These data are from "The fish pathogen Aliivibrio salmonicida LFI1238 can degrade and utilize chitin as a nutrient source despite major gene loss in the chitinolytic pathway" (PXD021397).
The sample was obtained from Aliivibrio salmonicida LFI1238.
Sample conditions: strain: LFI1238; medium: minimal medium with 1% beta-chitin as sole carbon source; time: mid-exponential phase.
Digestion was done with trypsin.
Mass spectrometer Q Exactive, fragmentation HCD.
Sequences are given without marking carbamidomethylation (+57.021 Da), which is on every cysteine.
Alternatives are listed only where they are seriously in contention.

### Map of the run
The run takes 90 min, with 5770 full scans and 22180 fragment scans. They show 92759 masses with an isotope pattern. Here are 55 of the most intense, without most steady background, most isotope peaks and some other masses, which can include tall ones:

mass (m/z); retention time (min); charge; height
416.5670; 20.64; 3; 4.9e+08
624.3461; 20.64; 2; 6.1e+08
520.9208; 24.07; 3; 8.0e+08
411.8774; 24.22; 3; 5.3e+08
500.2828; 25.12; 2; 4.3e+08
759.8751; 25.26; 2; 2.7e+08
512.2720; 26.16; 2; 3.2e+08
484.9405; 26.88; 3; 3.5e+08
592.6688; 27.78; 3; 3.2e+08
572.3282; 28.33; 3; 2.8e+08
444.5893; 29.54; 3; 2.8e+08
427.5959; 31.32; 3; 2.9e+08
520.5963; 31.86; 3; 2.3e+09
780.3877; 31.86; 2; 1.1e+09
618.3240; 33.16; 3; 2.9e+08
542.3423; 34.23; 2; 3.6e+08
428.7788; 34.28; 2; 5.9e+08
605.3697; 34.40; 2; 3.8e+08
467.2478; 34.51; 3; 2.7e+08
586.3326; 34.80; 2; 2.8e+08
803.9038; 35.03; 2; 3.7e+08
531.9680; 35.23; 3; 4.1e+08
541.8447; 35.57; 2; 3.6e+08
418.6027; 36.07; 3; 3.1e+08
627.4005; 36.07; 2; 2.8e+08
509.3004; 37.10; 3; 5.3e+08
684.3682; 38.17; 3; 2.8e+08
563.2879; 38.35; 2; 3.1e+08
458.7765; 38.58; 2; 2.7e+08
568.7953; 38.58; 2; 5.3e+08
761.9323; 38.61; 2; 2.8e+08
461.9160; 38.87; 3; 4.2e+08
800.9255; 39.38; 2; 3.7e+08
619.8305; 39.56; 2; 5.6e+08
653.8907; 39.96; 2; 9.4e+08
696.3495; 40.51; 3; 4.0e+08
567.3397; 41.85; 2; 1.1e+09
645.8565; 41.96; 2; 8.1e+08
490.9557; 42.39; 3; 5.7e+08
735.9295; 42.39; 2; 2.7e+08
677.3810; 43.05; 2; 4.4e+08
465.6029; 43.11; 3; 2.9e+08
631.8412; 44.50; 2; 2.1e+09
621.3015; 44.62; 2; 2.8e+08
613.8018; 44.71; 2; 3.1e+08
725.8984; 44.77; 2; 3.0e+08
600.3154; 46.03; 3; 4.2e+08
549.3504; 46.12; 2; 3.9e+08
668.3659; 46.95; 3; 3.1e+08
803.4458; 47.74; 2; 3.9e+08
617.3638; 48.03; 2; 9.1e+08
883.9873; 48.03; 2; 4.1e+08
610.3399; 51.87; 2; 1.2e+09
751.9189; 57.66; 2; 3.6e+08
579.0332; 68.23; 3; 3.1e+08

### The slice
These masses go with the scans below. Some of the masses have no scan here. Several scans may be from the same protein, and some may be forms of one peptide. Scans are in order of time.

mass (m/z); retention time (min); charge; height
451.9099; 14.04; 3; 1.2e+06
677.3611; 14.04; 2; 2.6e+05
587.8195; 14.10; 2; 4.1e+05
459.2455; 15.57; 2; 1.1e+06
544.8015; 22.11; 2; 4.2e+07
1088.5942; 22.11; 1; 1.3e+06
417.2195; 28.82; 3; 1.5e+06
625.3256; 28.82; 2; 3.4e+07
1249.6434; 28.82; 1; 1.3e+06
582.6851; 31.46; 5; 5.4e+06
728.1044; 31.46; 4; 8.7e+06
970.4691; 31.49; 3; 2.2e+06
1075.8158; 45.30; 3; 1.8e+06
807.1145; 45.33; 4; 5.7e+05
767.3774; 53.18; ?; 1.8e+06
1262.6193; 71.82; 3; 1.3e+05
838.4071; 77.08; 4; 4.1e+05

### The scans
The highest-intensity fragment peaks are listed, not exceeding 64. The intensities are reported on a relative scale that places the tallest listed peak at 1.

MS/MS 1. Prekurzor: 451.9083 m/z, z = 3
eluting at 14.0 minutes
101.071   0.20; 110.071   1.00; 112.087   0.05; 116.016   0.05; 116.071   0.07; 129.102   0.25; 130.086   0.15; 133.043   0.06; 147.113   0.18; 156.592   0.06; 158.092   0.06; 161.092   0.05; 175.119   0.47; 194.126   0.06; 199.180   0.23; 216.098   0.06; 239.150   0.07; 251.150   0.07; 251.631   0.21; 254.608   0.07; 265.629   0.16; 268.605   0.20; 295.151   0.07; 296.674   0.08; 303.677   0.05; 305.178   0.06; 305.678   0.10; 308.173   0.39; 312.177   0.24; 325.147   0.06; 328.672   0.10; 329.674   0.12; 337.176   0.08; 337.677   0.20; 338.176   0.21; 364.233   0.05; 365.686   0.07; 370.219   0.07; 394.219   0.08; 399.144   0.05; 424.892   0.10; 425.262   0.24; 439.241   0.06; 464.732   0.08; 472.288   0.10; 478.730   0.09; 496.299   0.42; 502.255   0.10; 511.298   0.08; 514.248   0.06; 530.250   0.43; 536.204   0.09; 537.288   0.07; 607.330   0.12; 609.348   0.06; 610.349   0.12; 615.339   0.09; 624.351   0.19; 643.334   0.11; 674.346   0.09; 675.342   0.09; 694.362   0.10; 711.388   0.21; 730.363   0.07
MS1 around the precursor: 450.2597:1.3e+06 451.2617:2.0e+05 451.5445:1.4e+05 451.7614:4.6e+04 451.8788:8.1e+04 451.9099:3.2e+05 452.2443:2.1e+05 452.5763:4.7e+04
Candidate peptides:
#1 VRNCLSQAIHR - 0.90
Ions assigned: 110.071: imm. H, 175.119: y1+, 530.250: b4+, 496.299: y4+, 425.262: y3+, 312.177: y2+, 711.388: y6+, 101.071: imm. Q, 624.351: y5+, 265.629: b4++, 607.330: y5-NH3+, 643.334: b5+, 502.255: a4+, 694.362: y6-NH3+, 615.339: a5+, 295.151: y2-NH3+, 251.150: int IH, 365.686: b6++, 239.150: b2-NH3+, 370.219: b3+, 730.363: b6+, 133.043: imm. C(cam), 158.092: y1-NH3+, 156.592: y2++, 216.098: int SQ, 112.087: imm. R-NH3

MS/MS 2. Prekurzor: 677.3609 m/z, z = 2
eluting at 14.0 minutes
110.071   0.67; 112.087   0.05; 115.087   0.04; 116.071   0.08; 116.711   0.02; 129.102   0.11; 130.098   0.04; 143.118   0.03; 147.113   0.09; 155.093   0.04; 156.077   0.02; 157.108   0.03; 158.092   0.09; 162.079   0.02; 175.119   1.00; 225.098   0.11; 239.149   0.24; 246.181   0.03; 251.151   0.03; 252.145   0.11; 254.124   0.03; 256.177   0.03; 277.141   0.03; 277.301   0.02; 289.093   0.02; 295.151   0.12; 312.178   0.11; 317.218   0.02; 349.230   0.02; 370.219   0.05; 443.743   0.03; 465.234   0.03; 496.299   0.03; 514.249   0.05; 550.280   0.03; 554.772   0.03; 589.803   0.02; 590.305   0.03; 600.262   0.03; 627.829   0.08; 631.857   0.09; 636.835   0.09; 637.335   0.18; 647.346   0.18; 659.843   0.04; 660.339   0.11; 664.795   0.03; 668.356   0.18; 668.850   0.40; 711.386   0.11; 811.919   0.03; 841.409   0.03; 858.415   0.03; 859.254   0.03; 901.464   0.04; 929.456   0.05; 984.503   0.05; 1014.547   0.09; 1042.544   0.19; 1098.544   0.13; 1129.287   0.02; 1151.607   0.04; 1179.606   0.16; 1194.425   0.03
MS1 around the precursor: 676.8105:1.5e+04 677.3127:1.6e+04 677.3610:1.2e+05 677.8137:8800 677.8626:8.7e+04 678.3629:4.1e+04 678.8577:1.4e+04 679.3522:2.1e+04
Same neutral mass as scan 1, in a different charge state and at about the same time. Shared peaks include scan 1's b3+, y1+, y2+, y4+ and y6+.
Candidate peptides:
#1 VRNCLSQAIHR - 0.99
Ions assigned: 175.119: y1+, 110.071: imm. H, 668.850: precursor-NH3++, 239.149: b2-NH3+, 1042.544: b9+, 668.356: precursor-H2O++, 1179.606: b10+, 1098.544: y9+, 295.151: y2-NH3+, 711.386: y6+, 312.178: y2+, 1014.547: a9+, 158.092: y1-NH3+, 627.829: y10++, 112.087: imm. R-NH3, 984.503: y8+, 370.219: b3+, 929.456: b8+, 1151.607: a10+, 901.464: a8+, 157.108: y1-H2O+, 256.177: b2+, 590.305: b10++, 465.234: b8++, 496.299: y4+, 251.151: int IH

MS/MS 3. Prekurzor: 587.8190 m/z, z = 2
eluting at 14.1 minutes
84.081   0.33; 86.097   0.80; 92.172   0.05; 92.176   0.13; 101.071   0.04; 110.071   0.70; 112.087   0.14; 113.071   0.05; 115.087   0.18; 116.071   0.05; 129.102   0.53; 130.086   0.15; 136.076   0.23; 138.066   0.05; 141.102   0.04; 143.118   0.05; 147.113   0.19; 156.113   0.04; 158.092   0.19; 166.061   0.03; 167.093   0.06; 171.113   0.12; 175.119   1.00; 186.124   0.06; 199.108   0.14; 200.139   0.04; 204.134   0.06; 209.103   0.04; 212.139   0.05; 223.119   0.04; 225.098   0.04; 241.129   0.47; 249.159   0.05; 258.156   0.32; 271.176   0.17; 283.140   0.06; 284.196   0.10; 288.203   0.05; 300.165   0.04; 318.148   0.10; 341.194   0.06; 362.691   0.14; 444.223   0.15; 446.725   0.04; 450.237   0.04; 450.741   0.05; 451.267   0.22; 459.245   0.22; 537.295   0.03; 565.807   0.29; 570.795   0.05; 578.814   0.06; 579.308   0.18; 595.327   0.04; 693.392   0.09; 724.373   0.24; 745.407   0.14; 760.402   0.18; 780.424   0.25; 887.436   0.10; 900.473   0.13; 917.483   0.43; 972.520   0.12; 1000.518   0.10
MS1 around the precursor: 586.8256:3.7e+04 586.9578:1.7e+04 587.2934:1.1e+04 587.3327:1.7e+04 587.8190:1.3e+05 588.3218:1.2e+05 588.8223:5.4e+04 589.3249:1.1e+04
Candidate peptides:
#1 TRHSIEYLR - 0.99
Ions assigned: 175.119: y1+, 86.097: imm. L/I, 110.071: imm. H, 241.129: b2-NH3+, 917.483: y7+, 258.156: b2+, 780.424: y6+, 724.373: b6+, 136.076: imm. Y, 451.267: y3+, 459.245: y7++, 158.092: y1-NH3+, 579.308: precursor-NH3++, 271.176: y2-NH3+, 444.223: b7++, 112.087: imm. R-NH3, 362.691: b6++, 972.520: a8+, 1000.518: b8+, 887.436: b7+, 693.392: y5+, 578.814: precursor-H2O++, 288.203: y2+, 225.098: int HS, 450.237: y7-H2O++, 595.327: b5+, 537.295: y8++

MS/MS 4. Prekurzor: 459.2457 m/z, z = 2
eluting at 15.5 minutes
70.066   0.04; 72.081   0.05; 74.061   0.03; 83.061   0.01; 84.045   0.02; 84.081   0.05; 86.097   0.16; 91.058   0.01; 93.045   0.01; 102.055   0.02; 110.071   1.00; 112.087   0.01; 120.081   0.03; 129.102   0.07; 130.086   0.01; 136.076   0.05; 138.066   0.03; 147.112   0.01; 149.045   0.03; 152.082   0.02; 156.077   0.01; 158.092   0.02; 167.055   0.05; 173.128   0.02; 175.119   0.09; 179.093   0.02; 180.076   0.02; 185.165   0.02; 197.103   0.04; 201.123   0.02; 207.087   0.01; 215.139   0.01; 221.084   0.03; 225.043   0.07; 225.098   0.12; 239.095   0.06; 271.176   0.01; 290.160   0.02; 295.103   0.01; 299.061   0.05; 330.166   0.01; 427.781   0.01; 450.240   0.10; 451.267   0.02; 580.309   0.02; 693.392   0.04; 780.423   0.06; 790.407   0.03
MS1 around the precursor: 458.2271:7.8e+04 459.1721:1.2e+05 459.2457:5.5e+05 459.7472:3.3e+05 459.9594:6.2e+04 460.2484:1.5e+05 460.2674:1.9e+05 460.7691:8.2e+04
Against scan 3, the neutral mass is about 257.15 Da lighter. The peaks in common include that scan's y1+, y3+, y5+ and y6+.
Candidate peptides:
#1 HSIEYLR - 0.99
Ions assigned: 110.071: imm. H, 86.097: imm. L/I, 225.098: b2+, 450.240: precursor-H2O++, 175.119: y1+, 780.423: y6+, 136.076: imm. Y, 693.392: y5+, 197.103: a2+, 580.309: y4+, 158.092: y1-NH3+, 451.267: y3+, 102.055: imm. E, 201.123: int SI, 173.128: int SI-CO, 84.045: imm. E-H2O, 207.087: b2-H2O+, 112.087: imm. R-NH3, 271.176: y2-NH3+, 330.166: int SIE

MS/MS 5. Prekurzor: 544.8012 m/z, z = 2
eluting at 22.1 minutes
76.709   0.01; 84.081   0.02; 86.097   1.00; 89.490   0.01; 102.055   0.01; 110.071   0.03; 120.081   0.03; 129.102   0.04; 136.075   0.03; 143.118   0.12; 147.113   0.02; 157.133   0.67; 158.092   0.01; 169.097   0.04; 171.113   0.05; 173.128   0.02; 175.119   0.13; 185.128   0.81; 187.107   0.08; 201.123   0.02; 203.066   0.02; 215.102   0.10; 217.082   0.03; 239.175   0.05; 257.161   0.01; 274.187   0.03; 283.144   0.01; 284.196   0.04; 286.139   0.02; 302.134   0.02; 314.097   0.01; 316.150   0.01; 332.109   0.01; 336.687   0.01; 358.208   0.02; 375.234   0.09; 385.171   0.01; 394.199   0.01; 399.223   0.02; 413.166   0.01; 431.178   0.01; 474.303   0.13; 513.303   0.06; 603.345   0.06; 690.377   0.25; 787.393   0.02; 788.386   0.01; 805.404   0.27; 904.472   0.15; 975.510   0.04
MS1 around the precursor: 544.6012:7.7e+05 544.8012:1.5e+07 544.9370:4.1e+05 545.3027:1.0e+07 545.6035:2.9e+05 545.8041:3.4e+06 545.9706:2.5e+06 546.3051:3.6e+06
Candidate peptides:
#1 LAVDSEVTVR - 0.99
Ions assigned: 86.097: imm. L/I, 185.128: b2+, 157.133: a2+, 805.404: y7+, 690.377: y6+, 904.472: y8+, 175.119: y1+, 474.303: y4+, 143.118: int AV-CO, 215.102: int VD, 375.234: y3+, 187.107: int VD-CO, 603.345: y5+, 171.113: int AV, 975.510: y9+, 284.196: b3+, 217.082: int SE, 274.187: y2+, 201.123: int VT, 787.393: y7-H2O+, 286.139: int AVD, 358.208: y3-NH3+, 302.134: int VDS, 203.066: int DS, 173.128: int VT-CO, 399.223: b4+, 314.097: int DSE-H2O, 316.150: int SEV, 431.178: int VDSE, 336.687: y6-H2O++, 257.161: y2-NH3+, 102.055: imm. E, 158.092: y1-NH3+, 394.199: y7-H2O++, 332.109: int DSE

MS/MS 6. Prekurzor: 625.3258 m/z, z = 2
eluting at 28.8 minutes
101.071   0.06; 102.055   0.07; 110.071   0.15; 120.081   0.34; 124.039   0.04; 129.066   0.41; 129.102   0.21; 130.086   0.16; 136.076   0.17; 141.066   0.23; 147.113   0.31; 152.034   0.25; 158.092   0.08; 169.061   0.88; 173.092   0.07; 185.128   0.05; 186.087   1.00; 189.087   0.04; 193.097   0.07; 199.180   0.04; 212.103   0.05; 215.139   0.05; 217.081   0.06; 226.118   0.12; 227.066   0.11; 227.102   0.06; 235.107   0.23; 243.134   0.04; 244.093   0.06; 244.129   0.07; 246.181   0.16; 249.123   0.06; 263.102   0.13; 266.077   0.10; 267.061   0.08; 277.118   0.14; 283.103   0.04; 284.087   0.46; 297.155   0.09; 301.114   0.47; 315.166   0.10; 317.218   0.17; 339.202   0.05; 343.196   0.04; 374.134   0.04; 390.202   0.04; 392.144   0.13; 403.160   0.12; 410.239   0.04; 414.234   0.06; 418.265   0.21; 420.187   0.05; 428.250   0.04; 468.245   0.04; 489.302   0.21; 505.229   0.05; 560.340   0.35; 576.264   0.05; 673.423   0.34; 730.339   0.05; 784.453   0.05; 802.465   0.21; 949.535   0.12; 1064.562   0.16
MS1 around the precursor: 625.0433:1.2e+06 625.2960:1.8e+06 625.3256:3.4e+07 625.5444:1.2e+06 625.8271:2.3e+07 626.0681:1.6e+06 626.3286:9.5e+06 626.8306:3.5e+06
Candidate peptides:
#1 GQDFELAATAVK - 0.99
Ions assigned: 186.087: b2+, 169.061: b2-NH3+, 301.114: b3+, 284.087: b3-NH3+, 560.340: y6+, 120.081: imm. F, 673.423: y7+, 147.113: y1+, 235.107: int DF-CO, 489.302: y5+, 418.265: y4+, 129.102: y1-H2O+, 802.465: y8+, 317.218: y3+, 246.181: y2+, 130.086: y1-NH3+, 1064.562: y10+, 277.118: int FE, 392.144: int DFE, 263.102: int DF, 949.535: y9+, 226.118: int AAT-H2O, 315.166: int AATA, 158.092: a2+, 244.129: int AAT, 102.055: imm. E, 173.092: int AT, 101.071: imm. Q, 249.123: int FE-CO, 244.093: int QD, 784.453: y8-H2O+, 505.229: int DFEL, 215.139: int EL-CO, 185.128: int LA, 283.103: b3-H2O+, 390.202: int FEL, 343.196: int ATAV, 243.134: int EL, 374.134: int DFE-H2O

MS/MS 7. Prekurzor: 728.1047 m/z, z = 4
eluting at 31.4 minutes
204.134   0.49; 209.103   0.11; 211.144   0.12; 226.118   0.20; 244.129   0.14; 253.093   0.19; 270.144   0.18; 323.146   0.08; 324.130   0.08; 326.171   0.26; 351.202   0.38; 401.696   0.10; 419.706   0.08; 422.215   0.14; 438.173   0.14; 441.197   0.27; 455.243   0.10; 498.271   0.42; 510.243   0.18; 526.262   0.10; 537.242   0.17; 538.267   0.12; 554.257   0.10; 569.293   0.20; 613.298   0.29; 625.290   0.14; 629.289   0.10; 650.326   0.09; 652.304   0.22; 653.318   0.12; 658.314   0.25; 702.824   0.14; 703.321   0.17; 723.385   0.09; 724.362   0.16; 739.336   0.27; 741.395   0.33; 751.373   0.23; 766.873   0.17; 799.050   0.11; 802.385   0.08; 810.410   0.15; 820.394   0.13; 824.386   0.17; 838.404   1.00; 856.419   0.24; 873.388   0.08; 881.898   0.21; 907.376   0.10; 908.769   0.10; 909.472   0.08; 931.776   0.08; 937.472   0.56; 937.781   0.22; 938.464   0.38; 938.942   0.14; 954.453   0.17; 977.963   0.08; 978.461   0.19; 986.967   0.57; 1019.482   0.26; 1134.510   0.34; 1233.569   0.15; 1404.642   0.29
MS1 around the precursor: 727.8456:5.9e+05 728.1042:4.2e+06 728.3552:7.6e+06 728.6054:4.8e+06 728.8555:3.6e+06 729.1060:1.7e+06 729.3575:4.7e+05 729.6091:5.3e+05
Candidate peptides:
#1 VSTLDHANVPLDDKGNVDYDKDFFGK - 0.99
Ions assigned: 838.404: b8+, 986.967: y17++, 937.472: b9+, 204.134: y2+, 498.271: y4+, 351.202: y3+, 1134.510: y9+, 741.395: y6+, 1404.642: y12+, 613.298: y5+, 441.197: int PLDD, 1019.482: y8+, 326.171: int PLD, 658.314: y17+++, 856.419: y7+, 881.898: y15++, 569.293: int PLDDK, 253.093: int DH, 978.461: y17-NH3++, 510.243: y8++, 270.144: b3-H2O+, 824.386: y14++, 703.321: y12++ isotope, 766.873: y13++, 724.362: b7+, 810.410: a8+, 1233.569: y10+, 438.173: int DHAN, 702.824: y12++, 244.129: int DK, 422.215: int HANV, 820.394: b8-H2O+, 538.267: int KDFF, 211.144: int PL, 209.103: int HA, 723.385: y6-H2O+, 419.706: b8++, 324.130: int DHA, 873.388: y15-NH3++, 323.146: int HAN, 909.472: a9+, 977.963: y17-H2O++

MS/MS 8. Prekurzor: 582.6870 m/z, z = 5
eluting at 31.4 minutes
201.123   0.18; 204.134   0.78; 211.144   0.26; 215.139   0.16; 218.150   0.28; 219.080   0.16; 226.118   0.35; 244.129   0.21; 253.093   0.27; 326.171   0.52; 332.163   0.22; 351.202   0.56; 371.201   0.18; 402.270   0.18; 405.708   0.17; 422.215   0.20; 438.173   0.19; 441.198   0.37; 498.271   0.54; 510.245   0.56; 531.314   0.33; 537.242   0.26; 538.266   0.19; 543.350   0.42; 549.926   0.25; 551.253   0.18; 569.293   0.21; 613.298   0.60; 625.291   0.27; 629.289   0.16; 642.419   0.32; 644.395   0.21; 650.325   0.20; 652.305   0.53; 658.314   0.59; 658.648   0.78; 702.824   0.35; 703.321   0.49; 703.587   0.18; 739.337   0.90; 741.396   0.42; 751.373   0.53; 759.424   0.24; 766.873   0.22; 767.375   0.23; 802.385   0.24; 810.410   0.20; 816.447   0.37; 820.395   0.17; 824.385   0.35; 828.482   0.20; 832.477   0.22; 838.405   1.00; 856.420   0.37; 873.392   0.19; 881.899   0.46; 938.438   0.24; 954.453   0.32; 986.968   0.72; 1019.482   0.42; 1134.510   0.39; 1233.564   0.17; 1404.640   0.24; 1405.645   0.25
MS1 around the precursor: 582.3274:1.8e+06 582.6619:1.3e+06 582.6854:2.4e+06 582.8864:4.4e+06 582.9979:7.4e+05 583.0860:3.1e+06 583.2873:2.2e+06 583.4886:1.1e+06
Same neutral mass as scan 7, in a different charge state and at about the same time. Shared peaks include scan 7's y9+, y12+, y12++, y13++, y14++, y15++, y17++ and y17+++.
Candidate peptides:
#1 VSTLDHANVPLDDKGNVDYDKDFFGK - 0.99
Ions assigned: 838.405: b8+, 658.648: y17+++ isotope, 204.134: y2+, 986.968: y17++, 613.298: y5+, 658.314: y17+++, 510.245: y8++, 351.202: y3+, 498.271: y4+, 326.171: int PLD, 703.321: y12++ isotope, 881.899: y15++, 741.396: y6+, 1019.482: y8+, 1134.510: y9+, 441.198: int PLDD, 856.420: y7+, 824.385: y14++, 702.824: y12++, 253.093: int DH, 211.144: int PL, 549.926: y14+++, 1405.645: y12+ isotope, 1404.640: y12+, 938.438: y16++, 767.375: y13++ isotope, 766.873: y13++, 244.129: int DK, 569.293: int PLDDK, 422.215: int HANV, 810.410: a8+, 538.266: int KDFF, 438.173: int DHAN, 873.392: y15-NH3++, 371.201: y6++, 820.395: b8-H2O+, 215.139: int TL
Likely interfering peptide: KLTTVVADTGDIEAIAK (3+, m/z 582.33): 218.150: y2+, 402.270: y4+, 531.314: y5+, 543.350: b5+, 642.419: b6+, 644.395: y6+, 759.424: y7+, 816.447: y8+, 828.482: b8+

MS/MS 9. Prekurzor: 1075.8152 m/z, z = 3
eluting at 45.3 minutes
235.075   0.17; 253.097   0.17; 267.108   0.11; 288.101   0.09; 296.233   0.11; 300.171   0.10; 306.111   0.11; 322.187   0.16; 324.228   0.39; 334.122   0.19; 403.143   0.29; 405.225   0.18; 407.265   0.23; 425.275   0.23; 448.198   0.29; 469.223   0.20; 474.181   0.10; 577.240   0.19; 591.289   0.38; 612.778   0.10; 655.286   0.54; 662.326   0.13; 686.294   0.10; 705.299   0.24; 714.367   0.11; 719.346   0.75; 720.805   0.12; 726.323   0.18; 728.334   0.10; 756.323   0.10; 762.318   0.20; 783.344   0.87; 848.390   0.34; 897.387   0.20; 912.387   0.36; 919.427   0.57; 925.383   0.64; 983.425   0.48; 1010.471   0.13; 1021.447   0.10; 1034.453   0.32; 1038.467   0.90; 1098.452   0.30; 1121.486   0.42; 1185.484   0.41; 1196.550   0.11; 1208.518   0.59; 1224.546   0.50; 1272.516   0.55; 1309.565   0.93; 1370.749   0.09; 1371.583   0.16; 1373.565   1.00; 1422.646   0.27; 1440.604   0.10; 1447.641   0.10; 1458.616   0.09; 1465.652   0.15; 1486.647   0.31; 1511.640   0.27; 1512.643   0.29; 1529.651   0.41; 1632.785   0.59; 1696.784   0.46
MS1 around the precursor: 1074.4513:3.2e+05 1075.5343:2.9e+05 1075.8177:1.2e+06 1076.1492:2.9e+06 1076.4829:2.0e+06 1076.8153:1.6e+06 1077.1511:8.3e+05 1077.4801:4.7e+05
Candidate peptides:
#1 FYHEQGYLWM(ox)SAPLITSSDAEGAGEM(ox)FR - 0.99
Ions assigned: 1373.565: y13+, 1309.565: y13-CH4SO+, 1038.467: b8+, 783.344: y7+, 719.346: y7-CH4SO+, 925.383: b7+, 1208.518: y12-CH4SO+, 1632.785: y16-CH4SO+, 919.427: y9-CH4SO+, 1272.516: y12+, 655.286: y5+, 1224.546: b9+, 983.425: y9+, 1696.784: y16+, 1121.486: y11-CH4SO+, 1185.484: y11+, 1529.651: b12+, 324.228: int PLI, 591.289: y5-CH4SO+, 912.387: y8+, 848.390: y8-CH4SO+, 1034.453: y10-CH4SO+, 1486.647: y14+, 1098.452: y10+, 403.143: int SDAE, 1512.643: b12-H2O+ isotope, 448.198: b3+, 1422.646: y14-CH4SO+, 1511.640: b12-H2O+, 705.299: b5+, 425.275: int PLIT, 897.387: a7+, 469.223: y3+, 762.318: b6+, 577.240: b4+, 334.122: int WM(ox), 405.225: y3-CH4SO+, 726.323: y6+, 235.075: int M(ox)S, 1371.583: b10+, 322.187: y2+, 1465.652: b12-CH4SO+, 662.326: y6-CH4SO+, 1010.471: a8+, 720.805: b11-H2O++, 1196.550: a9+, 267.108: int HE, 306.111: int M(ox)SA, 300.171: int LW, 1440.604: b11-H2O+, 756.323: b12-H2O++, 1021.447: b8-NH3+, 686.294: b10++, 612.778: b9++, 1458.616: b11+, 288.101: int M(ox)SA-H2O

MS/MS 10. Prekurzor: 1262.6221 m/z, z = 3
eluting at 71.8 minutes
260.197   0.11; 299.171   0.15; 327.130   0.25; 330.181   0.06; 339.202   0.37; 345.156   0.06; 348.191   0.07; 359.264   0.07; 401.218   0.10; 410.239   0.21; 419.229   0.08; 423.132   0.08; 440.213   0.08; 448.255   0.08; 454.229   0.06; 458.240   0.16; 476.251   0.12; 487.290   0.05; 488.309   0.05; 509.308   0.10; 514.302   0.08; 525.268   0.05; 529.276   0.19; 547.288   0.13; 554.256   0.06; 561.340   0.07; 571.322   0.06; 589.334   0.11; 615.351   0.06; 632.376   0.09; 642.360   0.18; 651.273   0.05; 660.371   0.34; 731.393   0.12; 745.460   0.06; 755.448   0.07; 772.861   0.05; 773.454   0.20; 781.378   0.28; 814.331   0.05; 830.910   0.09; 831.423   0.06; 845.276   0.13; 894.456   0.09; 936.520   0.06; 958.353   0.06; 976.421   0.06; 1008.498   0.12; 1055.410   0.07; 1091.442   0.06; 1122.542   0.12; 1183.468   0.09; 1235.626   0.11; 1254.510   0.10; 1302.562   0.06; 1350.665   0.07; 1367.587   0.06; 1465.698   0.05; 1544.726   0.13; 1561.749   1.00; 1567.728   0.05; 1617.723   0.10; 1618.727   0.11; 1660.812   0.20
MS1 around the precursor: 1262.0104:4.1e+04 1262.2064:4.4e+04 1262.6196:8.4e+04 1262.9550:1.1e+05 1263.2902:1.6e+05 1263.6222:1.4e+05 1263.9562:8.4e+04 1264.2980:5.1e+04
Candidate peptides:
#1 AGISFLAIYDGSCFDPIQAVVPNDLNNYNEEVLK - 0.99
Ions assigned: 1561.749: y13+, 339.202: int PIQ, 660.371: b7+, 781.378: y13++, 327.130: int PND, 410.239: int PIQA, 1660.812: y14+, 773.454: b8+, 642.360: b7-H2O+, 458.240: b5-H2O+, 299.171: int QAV, 1544.726: y13-NH3+, 476.251: b5+, 1122.542: y9+, 731.393: y6+, 1008.498: y8+, 1618.727: b15+ isotope, 1235.626: y10+, 589.334: b6+, 260.197: y2+, 1617.723: b15+, 509.308: int PIQAV, 894.456: y7+, 830.910: y14++, 632.376: a7+, 419.229: int SFLA, 440.213: int PNDL, 423.132: int CFD, 448.255: a5+, 561.340: a6+, 1350.665: y11+, 755.448: b8-H2O+, 348.191: int ISF, 359.264: y3+, 745.460: a8+, 554.256: int PNDLN, 571.322: b6-H2O+, 936.520: b9+, 454.229: int DPIQ, 330.181: int ISF-H2O, 488.309: y4+, 772.861: y13-NH3++

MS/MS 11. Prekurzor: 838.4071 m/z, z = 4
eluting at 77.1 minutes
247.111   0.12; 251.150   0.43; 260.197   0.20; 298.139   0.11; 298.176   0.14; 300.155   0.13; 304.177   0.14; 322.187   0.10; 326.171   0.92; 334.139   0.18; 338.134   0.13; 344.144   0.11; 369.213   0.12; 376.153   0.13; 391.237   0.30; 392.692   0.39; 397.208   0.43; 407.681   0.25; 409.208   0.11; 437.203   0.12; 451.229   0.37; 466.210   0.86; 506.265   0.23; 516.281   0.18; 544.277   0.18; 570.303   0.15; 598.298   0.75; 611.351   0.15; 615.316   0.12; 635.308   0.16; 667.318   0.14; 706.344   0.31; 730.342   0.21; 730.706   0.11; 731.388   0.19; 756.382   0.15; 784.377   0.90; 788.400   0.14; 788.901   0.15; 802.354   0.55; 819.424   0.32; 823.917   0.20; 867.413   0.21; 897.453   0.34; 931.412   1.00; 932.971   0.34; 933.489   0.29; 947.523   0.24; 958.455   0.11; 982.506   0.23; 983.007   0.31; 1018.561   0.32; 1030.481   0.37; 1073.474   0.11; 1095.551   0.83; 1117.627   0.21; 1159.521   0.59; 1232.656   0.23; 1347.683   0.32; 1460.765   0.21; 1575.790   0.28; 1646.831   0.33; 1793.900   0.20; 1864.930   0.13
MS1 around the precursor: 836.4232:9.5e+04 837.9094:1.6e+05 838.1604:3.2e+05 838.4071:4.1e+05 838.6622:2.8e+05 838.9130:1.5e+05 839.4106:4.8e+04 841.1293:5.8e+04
Candidate peptides:
#1 HLAEFWM(ox)VEPEVAFADLDDVAKLAEDMLK via the M+2 peak - 0.90
Ions assigned: 931.412: b7+, 326.171: int VEP, 784.377: b6+, 466.210: b7++, 1095.551: y20++, 598.298: b5+, 1159.521: b9+, 397.208: int PEVA, 251.150: b2+, 392.692: b6++, 451.229: b4+, 1030.481: b8+, 897.453: y16++, 932.971: y17++, 1646.831: y15+, 1347.683: y12+, 1018.561: y9+, 819.424: y7+, 706.344: y6+, 983.007: y18++ isotope, 391.237: y3+, 1575.790: y14+, 947.523: y8+, 982.506: y18++, 1232.656: y11+, 506.265: y4+, 867.413: b7-CH4SO+, 1460.765: y13+, 1117.627: y10+, 823.917: y15++, 1793.900: y16+, 260.197: y2+, 544.277: int PEVAF, 334.139: int FAD, 635.308: y5+, 570.303: a5+, 788.901: y14++ isotope, 756.382: a6+, 788.400: y14++, 304.177: b3-H2O+, 1864.930: y17+, 300.155: int EVA, 376.153: int M(ox)VE, 615.316: int PEVAFA, 247.111: int M(ox)V, 730.706: y20+++, 344.144: int DLD, 322.187: b3+

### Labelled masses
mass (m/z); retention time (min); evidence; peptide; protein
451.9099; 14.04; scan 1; VRNCLSQAIHR; asnS
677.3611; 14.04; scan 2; VRNCLSQAIHR; asnS
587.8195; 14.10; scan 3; TRHSIEYLR; asnS
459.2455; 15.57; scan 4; HSIEYLR; asnS
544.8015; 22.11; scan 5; LAVDSEVTVR; asnS
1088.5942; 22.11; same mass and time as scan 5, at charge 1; LAVDSEVTVR; asnS
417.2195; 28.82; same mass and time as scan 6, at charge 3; GQDFELAATAVK; asnS
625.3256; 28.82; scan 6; GQDFELAATAVK; asnS
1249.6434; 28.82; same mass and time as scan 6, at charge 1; GQDFELAATAVK; asnS
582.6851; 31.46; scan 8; VSTLDHANVPLDDKGNVDYDKDFFGK; asnS
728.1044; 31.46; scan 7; VSTLDHANVPLDDKGNVDYDKDFFGK; asnS
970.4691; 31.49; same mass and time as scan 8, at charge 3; VSTLDHANVPLDDKGNVDYDKDFFGK; asnS
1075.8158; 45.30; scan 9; FYHEQGYLWM(ox)SAPLITSSDAEGAGEM(ox)FR; asnS
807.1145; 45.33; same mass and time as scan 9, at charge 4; FYHEQGYLWM(ox)SAPLITSSDAEGAGEM(ox)FR; asnS
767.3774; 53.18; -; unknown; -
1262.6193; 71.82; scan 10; AGISFLAIYDGSCFDPIQAVVPNDLNNYNEEVLK; asnS
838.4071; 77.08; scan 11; HLAEFWM(ox)VEPEVAFADLDDVAKLAEDMLK via the M+2 peak; asnS

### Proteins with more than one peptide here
- Scans 1, 2, 3, 4, 5, 6, 7, 8, 9, 10 and 11: 9 peptides of Asparagine--tRNA ligase (asnS, B6EKD0). These scans cover residues 14-23, 34-67, 87-98, 114-122, 140-204 and 243-271 of its 466 residues.